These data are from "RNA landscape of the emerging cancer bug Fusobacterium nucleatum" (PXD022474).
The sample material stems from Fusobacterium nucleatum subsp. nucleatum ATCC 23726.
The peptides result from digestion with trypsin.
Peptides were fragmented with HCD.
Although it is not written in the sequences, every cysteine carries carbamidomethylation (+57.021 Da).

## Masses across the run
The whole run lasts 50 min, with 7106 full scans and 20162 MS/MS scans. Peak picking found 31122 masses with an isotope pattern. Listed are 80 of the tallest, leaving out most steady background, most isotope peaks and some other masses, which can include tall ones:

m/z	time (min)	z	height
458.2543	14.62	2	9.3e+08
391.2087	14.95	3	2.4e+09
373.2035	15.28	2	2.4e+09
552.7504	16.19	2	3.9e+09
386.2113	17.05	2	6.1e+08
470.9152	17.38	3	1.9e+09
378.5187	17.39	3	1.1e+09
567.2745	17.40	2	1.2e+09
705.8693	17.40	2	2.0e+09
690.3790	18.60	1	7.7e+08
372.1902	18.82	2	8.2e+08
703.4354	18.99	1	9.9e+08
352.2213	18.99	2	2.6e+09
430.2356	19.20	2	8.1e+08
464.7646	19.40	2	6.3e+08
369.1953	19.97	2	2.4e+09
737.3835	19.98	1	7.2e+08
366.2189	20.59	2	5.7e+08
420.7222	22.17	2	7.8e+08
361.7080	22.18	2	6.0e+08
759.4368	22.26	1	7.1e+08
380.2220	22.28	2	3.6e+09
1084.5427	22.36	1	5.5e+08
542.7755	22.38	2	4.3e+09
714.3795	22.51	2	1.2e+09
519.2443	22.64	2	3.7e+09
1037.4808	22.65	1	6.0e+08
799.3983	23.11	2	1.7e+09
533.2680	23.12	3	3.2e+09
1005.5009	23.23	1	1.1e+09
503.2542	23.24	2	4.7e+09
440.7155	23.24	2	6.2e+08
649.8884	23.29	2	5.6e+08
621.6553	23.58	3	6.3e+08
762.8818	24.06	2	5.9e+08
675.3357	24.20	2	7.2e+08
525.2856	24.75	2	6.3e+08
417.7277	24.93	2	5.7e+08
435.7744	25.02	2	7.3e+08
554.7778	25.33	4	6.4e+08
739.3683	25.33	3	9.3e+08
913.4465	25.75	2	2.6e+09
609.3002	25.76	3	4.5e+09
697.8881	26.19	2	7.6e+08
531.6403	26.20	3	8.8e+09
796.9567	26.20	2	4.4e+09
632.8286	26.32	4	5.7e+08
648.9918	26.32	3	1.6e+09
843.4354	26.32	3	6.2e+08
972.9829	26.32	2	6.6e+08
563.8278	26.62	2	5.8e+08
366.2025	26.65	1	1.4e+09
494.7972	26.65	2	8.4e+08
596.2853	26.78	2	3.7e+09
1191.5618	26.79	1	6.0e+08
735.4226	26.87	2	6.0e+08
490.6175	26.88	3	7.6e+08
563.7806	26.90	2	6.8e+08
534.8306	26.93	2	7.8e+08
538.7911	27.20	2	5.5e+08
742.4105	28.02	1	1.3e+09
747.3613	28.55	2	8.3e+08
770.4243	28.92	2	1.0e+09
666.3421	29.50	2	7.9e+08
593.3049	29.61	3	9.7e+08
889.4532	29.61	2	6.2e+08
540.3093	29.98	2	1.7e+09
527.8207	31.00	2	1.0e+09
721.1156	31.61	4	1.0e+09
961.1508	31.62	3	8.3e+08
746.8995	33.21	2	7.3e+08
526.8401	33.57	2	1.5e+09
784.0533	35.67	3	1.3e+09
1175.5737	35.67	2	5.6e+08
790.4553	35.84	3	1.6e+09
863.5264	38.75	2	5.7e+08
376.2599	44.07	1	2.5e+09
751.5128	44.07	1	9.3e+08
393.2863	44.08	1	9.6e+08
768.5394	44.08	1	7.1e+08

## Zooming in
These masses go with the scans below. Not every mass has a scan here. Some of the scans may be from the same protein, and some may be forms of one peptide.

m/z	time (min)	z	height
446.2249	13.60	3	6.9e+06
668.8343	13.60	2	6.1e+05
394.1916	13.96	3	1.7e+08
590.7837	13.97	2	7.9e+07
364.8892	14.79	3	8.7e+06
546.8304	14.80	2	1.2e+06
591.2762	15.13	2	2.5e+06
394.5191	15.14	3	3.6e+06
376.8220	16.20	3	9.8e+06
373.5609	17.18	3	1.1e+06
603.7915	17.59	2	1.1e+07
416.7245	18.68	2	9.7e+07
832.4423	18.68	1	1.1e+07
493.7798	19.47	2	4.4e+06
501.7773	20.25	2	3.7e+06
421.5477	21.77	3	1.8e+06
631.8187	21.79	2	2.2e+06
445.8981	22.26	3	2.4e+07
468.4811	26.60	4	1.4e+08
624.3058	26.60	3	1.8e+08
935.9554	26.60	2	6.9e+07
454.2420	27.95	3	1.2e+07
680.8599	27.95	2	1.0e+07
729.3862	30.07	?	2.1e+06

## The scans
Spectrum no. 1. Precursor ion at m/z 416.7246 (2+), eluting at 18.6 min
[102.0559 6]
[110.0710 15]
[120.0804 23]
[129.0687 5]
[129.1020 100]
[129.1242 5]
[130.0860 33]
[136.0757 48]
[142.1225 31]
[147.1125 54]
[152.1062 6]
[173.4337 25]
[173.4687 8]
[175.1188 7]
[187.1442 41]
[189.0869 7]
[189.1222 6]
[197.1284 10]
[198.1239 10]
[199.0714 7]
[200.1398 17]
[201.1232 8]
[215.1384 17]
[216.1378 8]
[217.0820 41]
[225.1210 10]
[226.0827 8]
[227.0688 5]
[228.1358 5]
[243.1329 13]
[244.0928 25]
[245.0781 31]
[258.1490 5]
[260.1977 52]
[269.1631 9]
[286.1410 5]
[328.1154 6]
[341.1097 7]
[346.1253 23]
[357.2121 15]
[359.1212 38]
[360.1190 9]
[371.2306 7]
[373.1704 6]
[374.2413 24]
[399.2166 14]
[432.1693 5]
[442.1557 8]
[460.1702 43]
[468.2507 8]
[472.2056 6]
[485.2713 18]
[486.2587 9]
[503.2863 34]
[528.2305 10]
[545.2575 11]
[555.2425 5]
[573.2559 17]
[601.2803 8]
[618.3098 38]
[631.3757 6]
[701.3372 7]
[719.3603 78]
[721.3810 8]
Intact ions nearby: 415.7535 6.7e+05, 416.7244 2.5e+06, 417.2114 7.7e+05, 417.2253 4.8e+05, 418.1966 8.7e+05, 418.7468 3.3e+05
What each peak is: 147.1125: y1; 260.1977: y2; 374.2413: y3; 503.2863: y4; 618.3098: y5; 719.3603: y6; 215.1384: b2; 573.2559: b5; 129.1020: y1-H2O; 130.0860: y1-NH3; 357.2121: y3-NH3; 485.2713: y4-H2O; 486.2587: y4-NH3; 601.2803: y5-NH3; 701.3372: y6-H2O; 197.1284: b2-H2O; 555.2425: b5-H2O; 187.1442: a2; 545.2575: a5; 328.1154: internal TDE-H2O; 341.1097: internal DEN-H2O; 346.1253: internal TDE; 359.1212: internal DEN; 460.1702: internal TDEN; 472.2056: internal DENL; 102.0559: immonium E
Assignment: ITDENLK, probability 99%
From: 2-hydroxyglutaryl-CoA dehydratase D-component (hgdB, D5RC19)

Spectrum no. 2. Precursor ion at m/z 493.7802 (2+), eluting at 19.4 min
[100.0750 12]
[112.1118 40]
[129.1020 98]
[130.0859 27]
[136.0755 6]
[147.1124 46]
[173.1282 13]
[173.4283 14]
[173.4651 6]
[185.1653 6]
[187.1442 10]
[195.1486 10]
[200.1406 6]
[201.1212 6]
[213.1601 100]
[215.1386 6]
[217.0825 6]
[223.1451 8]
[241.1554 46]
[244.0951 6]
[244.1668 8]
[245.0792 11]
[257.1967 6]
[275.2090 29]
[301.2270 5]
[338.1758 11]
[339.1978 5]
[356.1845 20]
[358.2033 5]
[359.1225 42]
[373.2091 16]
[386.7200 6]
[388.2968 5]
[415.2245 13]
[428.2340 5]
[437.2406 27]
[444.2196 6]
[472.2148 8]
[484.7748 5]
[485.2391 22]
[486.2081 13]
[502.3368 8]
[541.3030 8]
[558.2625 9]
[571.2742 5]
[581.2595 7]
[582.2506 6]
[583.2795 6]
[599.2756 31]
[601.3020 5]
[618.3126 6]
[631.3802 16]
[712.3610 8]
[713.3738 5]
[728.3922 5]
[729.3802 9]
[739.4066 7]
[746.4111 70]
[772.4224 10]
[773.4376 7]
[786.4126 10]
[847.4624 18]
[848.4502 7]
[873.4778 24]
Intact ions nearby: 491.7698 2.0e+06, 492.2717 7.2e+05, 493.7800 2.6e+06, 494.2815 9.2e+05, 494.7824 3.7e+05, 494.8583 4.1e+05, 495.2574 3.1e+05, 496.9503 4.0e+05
What each peak is: no assignments
Assignment: none found

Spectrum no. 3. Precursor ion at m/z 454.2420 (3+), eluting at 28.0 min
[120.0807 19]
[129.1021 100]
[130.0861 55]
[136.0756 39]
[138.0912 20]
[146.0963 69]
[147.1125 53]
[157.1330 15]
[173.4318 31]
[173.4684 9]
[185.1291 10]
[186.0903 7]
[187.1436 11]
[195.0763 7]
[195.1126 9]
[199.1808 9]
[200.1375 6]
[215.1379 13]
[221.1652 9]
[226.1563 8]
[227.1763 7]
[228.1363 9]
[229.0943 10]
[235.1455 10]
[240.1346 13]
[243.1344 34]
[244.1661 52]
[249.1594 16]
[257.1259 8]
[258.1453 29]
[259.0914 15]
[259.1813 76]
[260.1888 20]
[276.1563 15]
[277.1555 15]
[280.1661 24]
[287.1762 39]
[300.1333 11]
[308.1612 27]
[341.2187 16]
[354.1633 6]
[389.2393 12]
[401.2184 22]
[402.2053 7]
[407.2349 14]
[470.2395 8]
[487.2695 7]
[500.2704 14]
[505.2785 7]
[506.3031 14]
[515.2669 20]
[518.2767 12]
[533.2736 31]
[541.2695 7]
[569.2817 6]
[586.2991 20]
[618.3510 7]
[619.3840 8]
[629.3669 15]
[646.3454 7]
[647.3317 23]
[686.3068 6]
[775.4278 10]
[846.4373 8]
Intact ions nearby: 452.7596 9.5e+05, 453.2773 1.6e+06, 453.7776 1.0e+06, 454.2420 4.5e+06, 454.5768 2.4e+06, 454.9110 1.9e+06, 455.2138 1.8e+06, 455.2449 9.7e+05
What each peak is: 147.1125: y1; 276.1563: y2; 389.2393: y3; 518.2767: y4; 647.3317: y5; 775.4278: y6; 287.1762: b2; 401.2184: b3; 515.2669: b4; 586.2991: b5; 129.1021: y1-H2O; 130.0861: y1-NH3; 258.1453: y2-H2O; 500.2704: y4-H2O; 569.2817: b5-NH3; 259.1813: a2; 487.2695: a4; 300.1333: internal NNA; 120.0807: immonium F
Assignment: (+26.02)-IFNNAKEELEK, probability 90%
From: 2-hydroxyglutaryl-CoA dehydratase D-component (hgdB, D5RC19)

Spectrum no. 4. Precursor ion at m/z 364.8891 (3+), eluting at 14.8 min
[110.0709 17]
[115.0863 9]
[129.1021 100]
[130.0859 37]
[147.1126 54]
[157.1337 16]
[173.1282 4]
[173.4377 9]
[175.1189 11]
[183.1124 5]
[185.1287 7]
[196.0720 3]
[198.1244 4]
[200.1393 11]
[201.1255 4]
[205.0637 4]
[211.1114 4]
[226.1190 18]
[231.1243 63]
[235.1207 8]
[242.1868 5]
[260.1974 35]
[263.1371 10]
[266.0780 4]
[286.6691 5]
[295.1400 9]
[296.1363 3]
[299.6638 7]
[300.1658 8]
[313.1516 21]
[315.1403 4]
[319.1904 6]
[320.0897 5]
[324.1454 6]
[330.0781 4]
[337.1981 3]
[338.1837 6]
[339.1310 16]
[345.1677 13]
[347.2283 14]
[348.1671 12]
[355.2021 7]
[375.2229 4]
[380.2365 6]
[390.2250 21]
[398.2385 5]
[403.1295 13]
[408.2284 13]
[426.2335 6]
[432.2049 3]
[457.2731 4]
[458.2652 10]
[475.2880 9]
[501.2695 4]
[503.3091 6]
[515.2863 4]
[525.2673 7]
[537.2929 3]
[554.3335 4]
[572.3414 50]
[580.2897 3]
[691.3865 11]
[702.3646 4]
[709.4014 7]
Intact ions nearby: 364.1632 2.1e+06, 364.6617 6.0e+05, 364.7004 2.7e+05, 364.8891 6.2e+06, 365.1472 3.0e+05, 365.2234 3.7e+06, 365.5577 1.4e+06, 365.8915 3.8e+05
What each peak is: 147.1126: y1; 260.1974: y2; 347.2283: y3; 475.2880: y4; 572.3414: y5; 286.6691: y5^2; 709.4014: y6; 355.2021: y6^2; 185.1287: b2; 129.1021: y1-H2O; 130.0859: y1-NH3; 242.1868: y2-H2O; 457.2731: y4-H2O; 458.2652: y4-NH3; 554.3335: y5-H2O; 691.3865: y6-H2O; 503.3091: b5-H2O; 408.2284: b8-H2O^2; 157.1337: a2; 295.1400: internal PQS-H2O; 313.1516: internal PQS; 337.1981: internal AKH; 426.2335: internal PQSI; 110.0709: immonium H
Assignment: LAAKHPQSIK, probability 99%
From: 2-hydroxyglutaryl-CoA dehydratase D-component (hgdB, D5RC19)

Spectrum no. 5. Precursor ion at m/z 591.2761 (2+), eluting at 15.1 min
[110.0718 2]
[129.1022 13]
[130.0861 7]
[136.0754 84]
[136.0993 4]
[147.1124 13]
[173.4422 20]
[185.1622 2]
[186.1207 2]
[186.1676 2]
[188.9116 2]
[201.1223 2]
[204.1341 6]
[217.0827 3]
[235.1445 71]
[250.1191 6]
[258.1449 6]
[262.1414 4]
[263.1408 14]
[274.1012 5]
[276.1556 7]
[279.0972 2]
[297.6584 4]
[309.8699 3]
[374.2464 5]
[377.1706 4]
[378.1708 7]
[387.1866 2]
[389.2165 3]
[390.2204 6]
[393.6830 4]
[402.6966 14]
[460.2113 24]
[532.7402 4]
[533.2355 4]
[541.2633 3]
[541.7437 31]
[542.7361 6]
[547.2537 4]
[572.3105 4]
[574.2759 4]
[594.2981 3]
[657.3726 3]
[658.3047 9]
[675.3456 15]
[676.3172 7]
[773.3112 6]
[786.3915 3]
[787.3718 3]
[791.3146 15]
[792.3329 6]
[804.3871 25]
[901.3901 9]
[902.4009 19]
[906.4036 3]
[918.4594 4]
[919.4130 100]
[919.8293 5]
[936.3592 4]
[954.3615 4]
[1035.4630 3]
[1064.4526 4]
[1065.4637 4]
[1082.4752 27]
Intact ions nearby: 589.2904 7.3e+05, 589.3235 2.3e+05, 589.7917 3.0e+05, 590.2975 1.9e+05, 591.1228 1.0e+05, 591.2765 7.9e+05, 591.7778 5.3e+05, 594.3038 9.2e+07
What each peak is: 147.1124: y1; 276.1556: y2; 675.3456: y5; 804.3871: y6; 402.6966: y6^2; 919.4130: y7; 460.2113: y7^2; 1082.4752: y8; 541.7437: y8^2; 263.1408: b2; 378.1708: b3; 906.4036: b7; 129.1022: y1-H2O; 130.0861: y1-NH3; 258.1449: y2-H2O; 387.1866: y3-H2O; 787.3718: y6-NH3; 901.3901: y7-H2O; 902.4009: y7-NH3; 1064.4526: y8-H2O; 1065.4637: y8-NH3; 532.7402: y8-H2O^2; 533.2355: y8-NH3^2; 235.1445: a2; 279.0972: internal YN(+0.98); 136.0754: immonium Y
Assignment: VYN(+0.98)ENREEK, probability 99%
From: 2-hydroxyglutaryl-CoA dehydratase D-component (hgdB, D5RC19)

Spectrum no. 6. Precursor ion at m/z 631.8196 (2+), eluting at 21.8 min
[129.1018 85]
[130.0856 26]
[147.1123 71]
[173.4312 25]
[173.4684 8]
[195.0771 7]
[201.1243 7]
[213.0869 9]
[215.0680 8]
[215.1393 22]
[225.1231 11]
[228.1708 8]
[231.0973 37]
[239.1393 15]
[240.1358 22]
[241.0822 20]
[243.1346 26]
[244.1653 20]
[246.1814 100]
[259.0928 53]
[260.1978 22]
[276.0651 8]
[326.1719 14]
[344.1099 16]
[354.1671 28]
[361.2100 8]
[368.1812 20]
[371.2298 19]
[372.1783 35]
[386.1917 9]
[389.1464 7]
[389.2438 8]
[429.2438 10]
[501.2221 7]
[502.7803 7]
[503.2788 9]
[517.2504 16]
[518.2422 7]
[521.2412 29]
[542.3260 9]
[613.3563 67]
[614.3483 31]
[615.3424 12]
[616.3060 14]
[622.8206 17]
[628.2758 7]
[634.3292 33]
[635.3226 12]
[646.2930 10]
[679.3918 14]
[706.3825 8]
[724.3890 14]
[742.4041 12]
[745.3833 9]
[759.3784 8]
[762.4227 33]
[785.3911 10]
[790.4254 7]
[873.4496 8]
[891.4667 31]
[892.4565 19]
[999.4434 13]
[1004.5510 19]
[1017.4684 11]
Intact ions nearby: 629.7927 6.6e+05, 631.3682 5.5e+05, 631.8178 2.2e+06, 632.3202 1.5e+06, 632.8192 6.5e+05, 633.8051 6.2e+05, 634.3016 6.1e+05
What each peak is: 147.1123: y1; 246.1814: y2; 361.2100: y3; 521.2412: y4; 634.3292: y5; 762.4227: y6; 891.4667: y7; 1004.5510: y8; 502.7803: y8^2; 259.0928: b2; 372.1783: b3; 501.2221: b4; 742.4041: b6; 1017.4684: b8; 129.1018: y1-H2O; 130.0856: y1-NH3; 228.1708: y2-H2O; 873.4496: y7-H2O; 241.0822: b2-H2O; 354.1671: b3-H2O; 724.3890: b6-H2O; 999.4434: b8-H2O; 231.0973: a2; 622.8206: prec-H2O^2; 215.1393: internal EL-CO; 225.1231: internal EL-H2O; 243.1346: internal EL; 276.0651: internal CD; 371.2298: internal LEK; 517.2504: internal KICD
Assignment: EELEKICDVK, probability 99%
From: 2-hydroxyglutaryl-CoA dehydratase D-component (hgdB, D5RC19)

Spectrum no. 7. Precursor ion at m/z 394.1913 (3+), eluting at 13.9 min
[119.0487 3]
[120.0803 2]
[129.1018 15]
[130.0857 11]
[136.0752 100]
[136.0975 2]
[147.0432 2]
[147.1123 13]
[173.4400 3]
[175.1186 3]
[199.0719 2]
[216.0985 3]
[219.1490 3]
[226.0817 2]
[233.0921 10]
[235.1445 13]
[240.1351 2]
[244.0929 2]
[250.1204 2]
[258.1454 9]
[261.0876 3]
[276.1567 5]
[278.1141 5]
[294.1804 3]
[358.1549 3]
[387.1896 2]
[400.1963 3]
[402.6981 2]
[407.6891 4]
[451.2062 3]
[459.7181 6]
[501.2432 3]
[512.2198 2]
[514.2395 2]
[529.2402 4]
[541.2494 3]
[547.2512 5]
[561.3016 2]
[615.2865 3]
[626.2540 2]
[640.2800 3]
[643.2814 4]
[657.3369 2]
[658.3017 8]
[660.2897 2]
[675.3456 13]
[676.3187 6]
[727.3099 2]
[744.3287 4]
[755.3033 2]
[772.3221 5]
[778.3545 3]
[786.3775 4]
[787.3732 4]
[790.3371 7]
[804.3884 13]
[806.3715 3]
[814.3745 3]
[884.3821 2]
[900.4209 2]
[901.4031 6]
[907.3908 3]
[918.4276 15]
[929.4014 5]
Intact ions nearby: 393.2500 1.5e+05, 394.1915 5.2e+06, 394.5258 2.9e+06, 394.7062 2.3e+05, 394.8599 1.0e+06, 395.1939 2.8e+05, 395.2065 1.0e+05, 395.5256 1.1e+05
Relative to scan 5, the neutral mass is about 0.99 Da lighter. Recurring here: that scan's y1, y2, y5, y6 and y6^2. Shifted by that mass, divided by the ion's charge: scan 5's y7 to 918.4276, y7^2 to 459.7181, y8^2 to 541.2494.
What each peak is: 147.1123: y1; 276.1567: y2; 561.3016: y4; 675.3456: y5; 804.3884: y6; 402.6981: y6^2; 918.4276: y7; 459.7181: y7^2; 541.2494: y8^2; 129.1018: y1-H2O; 130.0857: y1-NH3; 258.1454: y2-H2O; 387.1896: y3-H2O; 657.3369: y5-H2O; 786.3775: y6-H2O; 900.4209: y7-H2O; 901.4031: y7-NH3; 451.2062: y7-NH3^2; 235.1445: a2; 216.0985: internal NE-CO; 226.0817: internal NE-H2O; 244.0929: internal NE; 250.1204: internal YN-CO; 278.1141: internal YN; 400.1963: internal ENR; 514.2395: internal NENR; 529.2402: internal ENRE; 136.0752: immonium Y
Assignment: VYNENREEK, probability 99%
From: 2-hydroxyglutaryl-CoA dehydratase D-component (hgdB, D5RC19)

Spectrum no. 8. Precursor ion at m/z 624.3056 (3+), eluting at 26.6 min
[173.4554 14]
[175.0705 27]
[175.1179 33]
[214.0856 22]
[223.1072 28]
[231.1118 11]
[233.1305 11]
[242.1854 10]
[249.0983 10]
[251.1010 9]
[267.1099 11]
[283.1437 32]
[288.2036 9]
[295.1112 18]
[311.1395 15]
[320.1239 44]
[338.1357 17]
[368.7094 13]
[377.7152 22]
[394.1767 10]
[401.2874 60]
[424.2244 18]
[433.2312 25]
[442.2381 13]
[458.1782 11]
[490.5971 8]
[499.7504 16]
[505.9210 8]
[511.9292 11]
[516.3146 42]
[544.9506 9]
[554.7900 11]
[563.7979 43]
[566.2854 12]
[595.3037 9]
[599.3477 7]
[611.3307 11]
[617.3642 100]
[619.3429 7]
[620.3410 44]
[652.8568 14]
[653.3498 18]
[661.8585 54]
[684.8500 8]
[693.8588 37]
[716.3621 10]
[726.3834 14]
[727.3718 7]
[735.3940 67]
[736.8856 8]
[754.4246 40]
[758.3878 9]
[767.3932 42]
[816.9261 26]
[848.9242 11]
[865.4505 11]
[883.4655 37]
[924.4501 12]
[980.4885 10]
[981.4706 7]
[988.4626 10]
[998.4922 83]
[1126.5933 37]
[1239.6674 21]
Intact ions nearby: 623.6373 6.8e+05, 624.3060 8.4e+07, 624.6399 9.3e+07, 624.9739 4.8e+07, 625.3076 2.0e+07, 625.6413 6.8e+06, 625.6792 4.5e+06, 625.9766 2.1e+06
What each peak is: 175.1179: y1; 288.2036: y2; 401.2874: y3; 516.3146: y4; 617.3642: y5; 754.4246: y6; 377.7152: y6^2; 883.4655: y7; 442.2381: y7^2; 998.4922: y8; 499.7504: y8^2; 1126.5933: y9; 563.7979: y9^2; 1239.6674: y10; 620.3410: y10^2; 693.8588: y11^2; 767.3932: y12^2; 511.9292: y12^3; 848.9242: y13^2; 566.2854: y13^3; 175.0705: b2; 338.1357: b3; 599.3477: y5-H2O; 368.7094: y6-H2O^2; 865.4505: y7-H2O; 433.2312: y7-H2O^2; 980.4885: y8-H2O; 981.4706: y8-NH3; 554.7900: y9-H2O^2; 611.3307: y10-H2O^2; 661.8585: y11-CH4SO^2; 684.8500: y11-H2O^2; 735.3940: y12-CH4SO^2; 758.3878: y12-H2O^2; 816.9261: y13-CH4SO^2; 320.1239: b3-H2O; 924.4501: b8-CH4SO; 223.1072: internal SY-CO; 242.1854: internal LK; 249.0983: internal EH-H2O; 251.1010: internal SY; 267.1099: internal EH; 283.1437: internal YF-CO; 295.1112: internal FM(+15.99); 311.1395: internal YF; 458.1782: internal YFM(+15.99)
Assignment: SSYFM(+15.99)LKDEHTDLLR, probability 99%
From: 2-hydroxyglutaryl-CoA dehydratase D-component (hgdB, D5RC19)

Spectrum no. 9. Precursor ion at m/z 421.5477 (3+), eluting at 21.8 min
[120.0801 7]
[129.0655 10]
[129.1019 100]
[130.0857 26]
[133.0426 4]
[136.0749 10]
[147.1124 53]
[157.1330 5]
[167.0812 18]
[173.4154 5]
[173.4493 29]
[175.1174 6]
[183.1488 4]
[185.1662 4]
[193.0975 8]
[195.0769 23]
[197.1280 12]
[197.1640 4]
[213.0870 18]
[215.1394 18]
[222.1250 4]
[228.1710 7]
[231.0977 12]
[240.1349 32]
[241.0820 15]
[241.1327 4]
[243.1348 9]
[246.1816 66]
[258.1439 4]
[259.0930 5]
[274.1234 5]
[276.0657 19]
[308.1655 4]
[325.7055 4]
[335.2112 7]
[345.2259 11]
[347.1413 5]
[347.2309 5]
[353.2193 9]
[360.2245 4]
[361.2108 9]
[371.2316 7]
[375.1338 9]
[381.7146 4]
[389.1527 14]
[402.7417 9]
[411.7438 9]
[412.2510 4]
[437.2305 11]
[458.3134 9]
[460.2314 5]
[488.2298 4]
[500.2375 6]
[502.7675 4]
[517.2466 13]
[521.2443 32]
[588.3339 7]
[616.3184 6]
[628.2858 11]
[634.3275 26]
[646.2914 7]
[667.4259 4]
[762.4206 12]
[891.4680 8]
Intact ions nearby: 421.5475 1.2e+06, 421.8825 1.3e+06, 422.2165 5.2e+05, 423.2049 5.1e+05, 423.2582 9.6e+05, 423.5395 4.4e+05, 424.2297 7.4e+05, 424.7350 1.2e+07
Same neutral mass as scan 6, at another charge and at about the same time. Shared peaks include that scan's b2, y1, y2, y3, y4, y5, y6 and y7.
What each peak is: 147.1124: y1; 246.1816: y2; 361.2108: y3; 521.2443: y4; 634.3275: y5; 762.4206: y6; 381.7146: y6^2; 891.4680: y7; 259.0930: b2; 129.1019: y1-H2O; 130.0857: y1-NH3; 228.1710: y2-H2O; 616.3184: y5-H2O; 437.2305: y7-H2O^2; 241.0820: b2-H2O; 231.0977: a2; 353.2193: internal LEK-H2O; 371.2316: internal LEK; 375.1338: internal CDV; 389.1527: internal ICD; 517.2466: internal KICD; 133.0426: immonium C(cam)
Assignment: EELEKICDVK, probability 99%
From: 2-hydroxyglutaryl-CoA dehydratase D-component (hgdB, D5RC19)

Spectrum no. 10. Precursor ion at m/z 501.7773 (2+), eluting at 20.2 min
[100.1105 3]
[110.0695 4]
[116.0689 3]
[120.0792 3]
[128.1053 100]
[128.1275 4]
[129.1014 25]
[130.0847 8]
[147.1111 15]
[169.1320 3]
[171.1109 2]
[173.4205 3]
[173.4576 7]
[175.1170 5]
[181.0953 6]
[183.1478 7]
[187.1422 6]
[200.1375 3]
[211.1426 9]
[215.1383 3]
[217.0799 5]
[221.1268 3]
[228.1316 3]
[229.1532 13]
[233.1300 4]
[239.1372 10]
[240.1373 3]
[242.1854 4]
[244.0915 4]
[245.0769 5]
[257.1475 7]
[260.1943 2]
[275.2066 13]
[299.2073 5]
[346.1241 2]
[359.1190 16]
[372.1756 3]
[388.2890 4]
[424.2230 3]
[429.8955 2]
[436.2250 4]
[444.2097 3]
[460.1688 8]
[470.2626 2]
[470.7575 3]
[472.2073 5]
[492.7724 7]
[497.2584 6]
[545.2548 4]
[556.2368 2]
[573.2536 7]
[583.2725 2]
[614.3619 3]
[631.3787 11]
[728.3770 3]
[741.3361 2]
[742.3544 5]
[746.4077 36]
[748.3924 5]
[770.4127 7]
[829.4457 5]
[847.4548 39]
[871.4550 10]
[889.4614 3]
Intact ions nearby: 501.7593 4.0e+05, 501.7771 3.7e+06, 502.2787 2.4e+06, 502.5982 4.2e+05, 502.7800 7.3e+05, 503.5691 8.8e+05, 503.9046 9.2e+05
What each peak is: 147.1111: y1; 275.2066: y2; 388.2890: y3; 631.3787: y5; 746.4077: y6; 847.4548: y7; 424.2230: y7^2; 257.1475: b2; 372.1756: b3; 129.1014: y1-H2O; 130.0847: y1-NH3; 614.3619: y5-NH3; 829.4457: y7-H2O; 239.1372: b2-H2O; 128.1053: a1; 229.1532: a2; 492.7724: prec-H2O^2; 200.1375: internal NL-CO; 217.0799: internal TD; 228.1316: internal NL; 242.1854: internal LK; 244.0915: internal EN; 245.0769: internal DE; 346.1241: internal TDE; 359.1190: internal DEN; 460.1688: internal TDEN
Assignment: (+42.01)-ITDENLKK, probability 75%
From: 2-hydroxyglutaryl-CoA dehydratase D-component (hgdB, D5RC19), if the peptide is right

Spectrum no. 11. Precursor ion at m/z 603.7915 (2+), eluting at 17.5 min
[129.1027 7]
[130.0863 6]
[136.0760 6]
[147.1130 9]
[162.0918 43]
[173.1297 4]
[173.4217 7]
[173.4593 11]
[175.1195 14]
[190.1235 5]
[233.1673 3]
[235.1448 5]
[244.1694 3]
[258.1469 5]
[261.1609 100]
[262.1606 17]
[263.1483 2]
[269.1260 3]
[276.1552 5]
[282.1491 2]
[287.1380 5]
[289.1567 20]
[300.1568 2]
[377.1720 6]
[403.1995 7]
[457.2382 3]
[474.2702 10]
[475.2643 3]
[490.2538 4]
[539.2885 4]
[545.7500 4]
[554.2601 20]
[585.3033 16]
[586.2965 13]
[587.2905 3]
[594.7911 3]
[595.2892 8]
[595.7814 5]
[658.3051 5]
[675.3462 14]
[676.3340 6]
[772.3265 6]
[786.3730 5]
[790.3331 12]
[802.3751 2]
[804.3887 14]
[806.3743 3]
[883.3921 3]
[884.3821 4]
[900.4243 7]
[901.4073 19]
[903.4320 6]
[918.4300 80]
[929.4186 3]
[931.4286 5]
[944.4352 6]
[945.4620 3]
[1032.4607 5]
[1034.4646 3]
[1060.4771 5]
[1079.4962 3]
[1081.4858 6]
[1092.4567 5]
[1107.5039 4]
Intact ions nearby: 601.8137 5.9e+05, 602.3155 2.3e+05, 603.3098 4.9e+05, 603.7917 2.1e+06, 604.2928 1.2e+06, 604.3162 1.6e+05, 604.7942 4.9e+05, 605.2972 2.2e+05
What each peak is: 147.1130: y1; 276.1552: y2; 675.3462: y5; 804.3887: y6; 918.4300: y7; 1081.4858: y8; 289.1567: b2; 403.1995: b3; 802.3751: b6; 931.4286: b7; 1060.4771: b8; 129.1027: y1-H2O; 130.0863: y1-NH3; 258.1469: y2-H2O; 658.3051: y5-NH3; 786.3730: y6-H2O; 900.4243: y7-H2O; 901.4073: y7-NH3; 261.1609: a2; 903.4320: a7; 594.7911: prec-H2O^2; 595.2892: prec-NH3^2; 136.0760: immonium Y
Assignment: (+26.02)-VYNENREEK, probability 25%
From: 2-hydroxyglutaryl-CoA dehydratase D-component (hgdB, D5RC19), if the peptide is right

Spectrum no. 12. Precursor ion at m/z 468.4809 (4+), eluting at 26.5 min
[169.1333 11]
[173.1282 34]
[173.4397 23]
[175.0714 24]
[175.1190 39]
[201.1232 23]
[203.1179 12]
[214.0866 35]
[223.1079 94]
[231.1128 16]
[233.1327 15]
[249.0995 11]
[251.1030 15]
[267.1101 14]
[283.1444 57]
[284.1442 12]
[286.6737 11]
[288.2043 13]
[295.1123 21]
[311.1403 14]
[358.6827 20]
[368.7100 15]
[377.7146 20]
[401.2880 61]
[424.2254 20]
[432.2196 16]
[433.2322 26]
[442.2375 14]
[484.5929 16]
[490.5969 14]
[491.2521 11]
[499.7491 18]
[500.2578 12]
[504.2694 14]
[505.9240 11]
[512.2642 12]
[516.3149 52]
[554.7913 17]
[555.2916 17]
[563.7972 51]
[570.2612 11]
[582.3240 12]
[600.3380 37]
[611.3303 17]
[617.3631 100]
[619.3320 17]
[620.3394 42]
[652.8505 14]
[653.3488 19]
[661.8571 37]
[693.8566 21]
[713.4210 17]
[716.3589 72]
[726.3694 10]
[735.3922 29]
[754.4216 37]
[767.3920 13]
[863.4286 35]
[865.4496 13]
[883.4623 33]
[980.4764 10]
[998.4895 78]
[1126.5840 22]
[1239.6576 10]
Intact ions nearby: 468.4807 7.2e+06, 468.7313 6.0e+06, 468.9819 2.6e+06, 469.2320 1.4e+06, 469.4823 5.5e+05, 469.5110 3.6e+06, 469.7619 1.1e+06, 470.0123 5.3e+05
Same neutral mass as scan 8, at another charge and at about the same time. Shared peaks include that scan's y7^2, y8, y8^2, y9, y9^2, y10^2, y11^2 and y12^2.
What each peak is: 175.1190: y1; 288.2043: y2; 401.2880: y3; 516.3149: y4; 617.3631: y5; 754.4216: y6; 377.7146: y6^2; 883.4623: y7; 442.2375: y7^2; 998.4895: y8; 499.7491: y8^2; 1126.5840: y9; 563.7972: y9^2; 620.3394: y10^2; 693.8566: y11^2; 767.3920: y12^2; 175.0714: b2; 600.3380: y5-NH3; 368.7100: y6-H2O^2; 865.4496: y7-H2O; 433.2322: y7-H2O^2; 980.4764: y8-H2O; 554.7913: y9-H2O^2; 611.3303: y10-H2O^2; 661.8571: y11-CH4SO^2; 735.3922: y12-CH4SO^2; 223.1079: internal SY-CO; 249.0995: internal EH-H2O; 251.1030: internal SY; 267.1101: internal EH; 283.1444: internal YF-CO; 295.1123: internal FM(+15.99); 311.1403: internal YF; 555.2916: y9-H2O^2 M+1
Assignment: SSYFM(+15.99)LKDEHTDLLR, probability 99%
From: 2-hydroxyglutaryl-CoA dehydratase D-component (hgdB, D5RC19)

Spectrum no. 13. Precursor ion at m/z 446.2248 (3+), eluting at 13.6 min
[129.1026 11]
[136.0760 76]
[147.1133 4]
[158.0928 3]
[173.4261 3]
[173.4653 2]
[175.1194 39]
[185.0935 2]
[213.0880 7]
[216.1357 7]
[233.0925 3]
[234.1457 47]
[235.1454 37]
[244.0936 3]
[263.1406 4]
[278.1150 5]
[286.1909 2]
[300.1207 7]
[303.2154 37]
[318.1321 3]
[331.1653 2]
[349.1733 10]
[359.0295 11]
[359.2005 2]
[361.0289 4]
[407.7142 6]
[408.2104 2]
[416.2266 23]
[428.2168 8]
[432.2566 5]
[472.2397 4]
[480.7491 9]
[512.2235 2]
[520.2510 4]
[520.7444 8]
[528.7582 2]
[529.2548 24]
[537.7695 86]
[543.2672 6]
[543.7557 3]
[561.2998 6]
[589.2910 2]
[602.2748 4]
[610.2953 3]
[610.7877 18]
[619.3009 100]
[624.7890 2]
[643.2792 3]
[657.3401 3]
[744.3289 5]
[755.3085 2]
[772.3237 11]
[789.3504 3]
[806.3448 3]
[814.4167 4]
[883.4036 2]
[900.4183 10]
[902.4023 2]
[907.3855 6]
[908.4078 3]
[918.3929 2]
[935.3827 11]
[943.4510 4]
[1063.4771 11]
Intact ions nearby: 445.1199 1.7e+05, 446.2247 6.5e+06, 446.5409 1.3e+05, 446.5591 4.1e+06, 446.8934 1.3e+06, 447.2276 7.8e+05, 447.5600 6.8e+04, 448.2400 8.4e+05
Against scan 7, the neutral mass is about 156.10 Da heavier. Shifted by that mass, divided by the ion's charge: that scan's y1 to 303.2154 (y2 here), y2 to 432.2566 (y3 here), y6^2 to 480.7491 (y7^2 here), y7^2 to 537.7695 (y8^2 here), y8^2 to 619.3009 (y9^2 here).
What each peak is: 175.1194: y1; 303.2154: y2; 432.2566: y3; 561.2998: y4; 359.2005: y5^2; 416.2266: y6^2; 480.7491: y7^2; 537.7695: y8^2; 619.3009: y9^2; 263.1406: b2; 158.0928: y1-NH3; 286.1909: y2-NH3; 814.4167: y6-NH3; 407.7142: y6-NH3^2; 943.4510: y7-NH3; 472.2397: y7-NH3^2; 528.7582: y8-H2O^2; 529.2548: y8-NH3^2; 610.2953: y9-H2O^2; 610.7877: y9-NH3^2; 235.1454: a2; 244.0936: internal NE; 278.1150: internal YN; 136.0760: immonium Y
Assignment: VYNENREEKR, probability 99%
From: 2-hydroxyglutaryl-CoA dehydratase D-component (hgdB, D5RC19)

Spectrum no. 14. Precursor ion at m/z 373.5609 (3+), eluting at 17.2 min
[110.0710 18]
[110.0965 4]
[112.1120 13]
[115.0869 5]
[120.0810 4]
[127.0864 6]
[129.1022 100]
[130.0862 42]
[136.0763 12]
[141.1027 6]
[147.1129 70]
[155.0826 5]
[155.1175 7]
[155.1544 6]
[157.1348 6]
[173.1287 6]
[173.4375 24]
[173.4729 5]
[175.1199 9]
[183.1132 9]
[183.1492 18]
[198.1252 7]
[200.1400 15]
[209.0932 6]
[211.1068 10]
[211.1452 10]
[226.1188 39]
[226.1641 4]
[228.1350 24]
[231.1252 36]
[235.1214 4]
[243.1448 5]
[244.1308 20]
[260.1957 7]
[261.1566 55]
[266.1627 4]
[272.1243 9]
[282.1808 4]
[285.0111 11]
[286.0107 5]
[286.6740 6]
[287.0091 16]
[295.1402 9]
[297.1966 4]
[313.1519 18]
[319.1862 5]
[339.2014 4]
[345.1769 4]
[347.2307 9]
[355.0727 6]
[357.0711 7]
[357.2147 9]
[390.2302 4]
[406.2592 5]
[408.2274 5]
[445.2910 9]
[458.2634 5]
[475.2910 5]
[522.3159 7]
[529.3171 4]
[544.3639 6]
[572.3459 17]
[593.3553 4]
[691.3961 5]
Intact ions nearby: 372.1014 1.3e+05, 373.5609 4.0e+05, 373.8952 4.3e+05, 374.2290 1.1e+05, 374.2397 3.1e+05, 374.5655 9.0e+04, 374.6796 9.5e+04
Relative to scan 4, this peptide measures about 26.02 Da heavier. The peaks in common include scan 4's y1, y2, y3, y4, y5 and y5^2. Shifted by that mass: scan 4's b2 to 211.1452.
What each peak is: 147.1129: y1; 260.1957: y2; 347.2307: y3; 475.2910: y4; 572.3459: y5; 286.6740: y5^2; 211.1452: b2; 282.1808: b3; 129.1022: y1-H2O; 130.0862: y1-NH3; 458.2634: y4-NH3; 691.3961: y6-H2O; 529.3171: b5-H2O; 112.1120: a1; 183.1492: a2; 295.1402: internal PQS-H2O; 313.1519: internal PQS; 110.0710: immonium H
Assignment: (+26.02)-LAAKHPQSIK, probability 85%
From: 2-hydroxyglutaryl-CoA dehydratase D-component (hgdB, D5RC19)

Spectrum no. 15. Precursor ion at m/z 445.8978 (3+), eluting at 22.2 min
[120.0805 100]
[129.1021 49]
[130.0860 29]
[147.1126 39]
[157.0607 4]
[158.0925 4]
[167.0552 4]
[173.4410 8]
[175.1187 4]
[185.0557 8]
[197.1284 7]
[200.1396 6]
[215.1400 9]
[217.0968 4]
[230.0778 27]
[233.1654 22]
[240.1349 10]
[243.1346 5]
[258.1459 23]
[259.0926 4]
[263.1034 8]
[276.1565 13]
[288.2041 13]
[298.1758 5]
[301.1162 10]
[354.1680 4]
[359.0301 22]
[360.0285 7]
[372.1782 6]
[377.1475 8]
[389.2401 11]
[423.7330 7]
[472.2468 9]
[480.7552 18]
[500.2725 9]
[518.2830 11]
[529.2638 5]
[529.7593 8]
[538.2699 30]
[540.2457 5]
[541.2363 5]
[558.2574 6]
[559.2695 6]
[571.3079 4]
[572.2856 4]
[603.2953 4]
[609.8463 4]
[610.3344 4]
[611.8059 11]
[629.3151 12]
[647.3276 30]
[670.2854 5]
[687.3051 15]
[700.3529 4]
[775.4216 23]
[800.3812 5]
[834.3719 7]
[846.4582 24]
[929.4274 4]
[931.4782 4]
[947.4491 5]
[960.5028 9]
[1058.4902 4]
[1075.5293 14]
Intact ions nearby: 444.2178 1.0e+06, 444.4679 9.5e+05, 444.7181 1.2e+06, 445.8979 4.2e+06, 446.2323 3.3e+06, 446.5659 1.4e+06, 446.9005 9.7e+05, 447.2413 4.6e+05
Compared with scan 3, this peptide measures about 25.03 Da lighter. Shared peaks include scan 3's y1, y2, y3, y4, y5 and y6.
What each peak is: 147.1126: y1; 276.1565: y2; 389.2401: y3; 518.2830: y4; 647.3276: y5; 775.4216: y6; 846.4582: y7; 423.7330: y7^2; 960.5028: y8; 480.7552: y8^2; 1075.5293: y9; 538.2699: y9^2; 611.8059: y10^2; 947.4491: b8; 129.1021: y1-H2O; 130.0860: y1-NH3; 258.1459: y2-H2O; 500.2725: y4-H2O; 629.3151: y5-H2O; 529.2638: y9-H2O^2; 529.7593: y9-NH3^2; 603.2953: y10-NH3^2; 233.1654: a2; 200.1396: internal AK; 215.1400: internal EL-CO; 230.0778: internal N(+0.98)N; 243.1346: internal EL; 259.0926: internal EE; 263.1034: internal FN(+0.98); 301.1162: internal N(+0.98)NA; 354.1680: internal EEL-H2O; 372.1782: internal EEL; 377.1475: internal FN(+0.98)N; 120.0805: immonium F
Assignment: IFN(+0.98)NAKEELEK, probability 98%
From: 2-hydroxyglutaryl-CoA dehydratase D-component (hgdB, D5RC19)

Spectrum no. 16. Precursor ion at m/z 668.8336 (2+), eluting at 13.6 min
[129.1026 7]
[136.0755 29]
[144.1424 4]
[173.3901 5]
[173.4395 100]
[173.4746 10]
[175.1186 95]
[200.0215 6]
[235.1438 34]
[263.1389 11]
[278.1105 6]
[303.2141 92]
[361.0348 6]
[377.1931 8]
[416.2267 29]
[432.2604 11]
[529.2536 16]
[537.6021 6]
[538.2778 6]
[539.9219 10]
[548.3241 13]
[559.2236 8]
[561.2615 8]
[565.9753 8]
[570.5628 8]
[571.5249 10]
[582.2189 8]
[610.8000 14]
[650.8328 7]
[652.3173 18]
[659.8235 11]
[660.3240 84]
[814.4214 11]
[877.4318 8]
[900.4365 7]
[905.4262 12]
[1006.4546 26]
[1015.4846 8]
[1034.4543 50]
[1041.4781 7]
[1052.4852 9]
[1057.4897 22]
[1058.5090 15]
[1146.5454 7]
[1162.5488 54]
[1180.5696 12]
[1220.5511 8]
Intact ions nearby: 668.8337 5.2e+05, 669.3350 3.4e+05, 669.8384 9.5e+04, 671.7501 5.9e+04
The same neutral mass as scan 13, in a different charge state and at about the same time. Recurring here: scan 13's b2, y1, y2, y3 and y6^2.
What each peak is: 175.1186: y1; 303.2141: y2; 432.2604: y3; 416.2267: y6^2; 263.1389: b2; 1034.4543: b8; 1162.5488: b9; 814.4214: y6-NH3; 529.2536: y8-NH3^2; 235.1438: a2; 1006.4546: a8; 659.8235: prec-H2O^2; 660.3240: prec-NH3^2; 136.0755: immonium Y
Assignment: VYNENREEKR, probability 98%
From: 2-hydroxyglutaryl-CoA dehydratase D-component (hgdB, D5RC19)

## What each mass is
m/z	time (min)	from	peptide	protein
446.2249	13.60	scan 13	VYNENREEKR	hgdB
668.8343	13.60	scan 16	VYNENREEKR	hgdB
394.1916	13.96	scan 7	VYNENREEK	hgdB
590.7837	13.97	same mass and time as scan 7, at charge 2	VYNENREEK	hgdB
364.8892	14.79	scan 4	LAAKHPQSIK	hgdB
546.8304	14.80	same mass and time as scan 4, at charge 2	LAAKHPQSIK	hgdB
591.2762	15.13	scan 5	VYN(+0.98)ENREEK	hgdB
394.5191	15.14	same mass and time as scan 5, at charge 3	VYN(+0.98)ENREEK	hgdB
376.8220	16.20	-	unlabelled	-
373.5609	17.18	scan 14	(+26.02)-LAAKHPQSIK	hgdB
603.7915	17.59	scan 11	(+26.02)-VYNENREEK (only a guess)	hgdB, if the peptide is right
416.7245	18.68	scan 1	ITDENLK	hgdB
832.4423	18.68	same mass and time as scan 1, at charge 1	ITDENLK	hgdB
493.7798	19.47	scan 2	unlabelled	-
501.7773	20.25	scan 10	(+42.01)-ITDENLKK (uncertain)	hgdB, if the peptide is right
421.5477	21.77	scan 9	EELEKICDVK	hgdB
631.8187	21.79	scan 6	EELEKICDVK	hgdB
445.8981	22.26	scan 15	IFN(+0.98)NAKEELEK	hgdB
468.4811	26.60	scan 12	SSYFM(+15.99)LKDEHTDLLR	hgdB
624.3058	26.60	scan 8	SSYFM(+15.99)LKDEHTDLLR	hgdB
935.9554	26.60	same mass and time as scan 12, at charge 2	SSYFM(+15.99)LKDEHTDLLR	hgdB
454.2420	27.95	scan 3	(+26.02)-IFNNAKEELEK	hgdB
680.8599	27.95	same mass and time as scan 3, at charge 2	(+26.02)-IFNNAKEELEK	hgdB
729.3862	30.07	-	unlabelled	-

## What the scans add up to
- Scans 1, 3, 4, 5, 6, 7, 8, 9, 12, 13, 14, 15 and 16: 7 peptides of 2-hydroxyglutaryl-CoA dehydratase D-component (hgdB, D5RC19). These scans cover residues 142-164, 169-178, 183-192 and 202-216 of its 382 residues. Scans 10 and 11 may belong here too.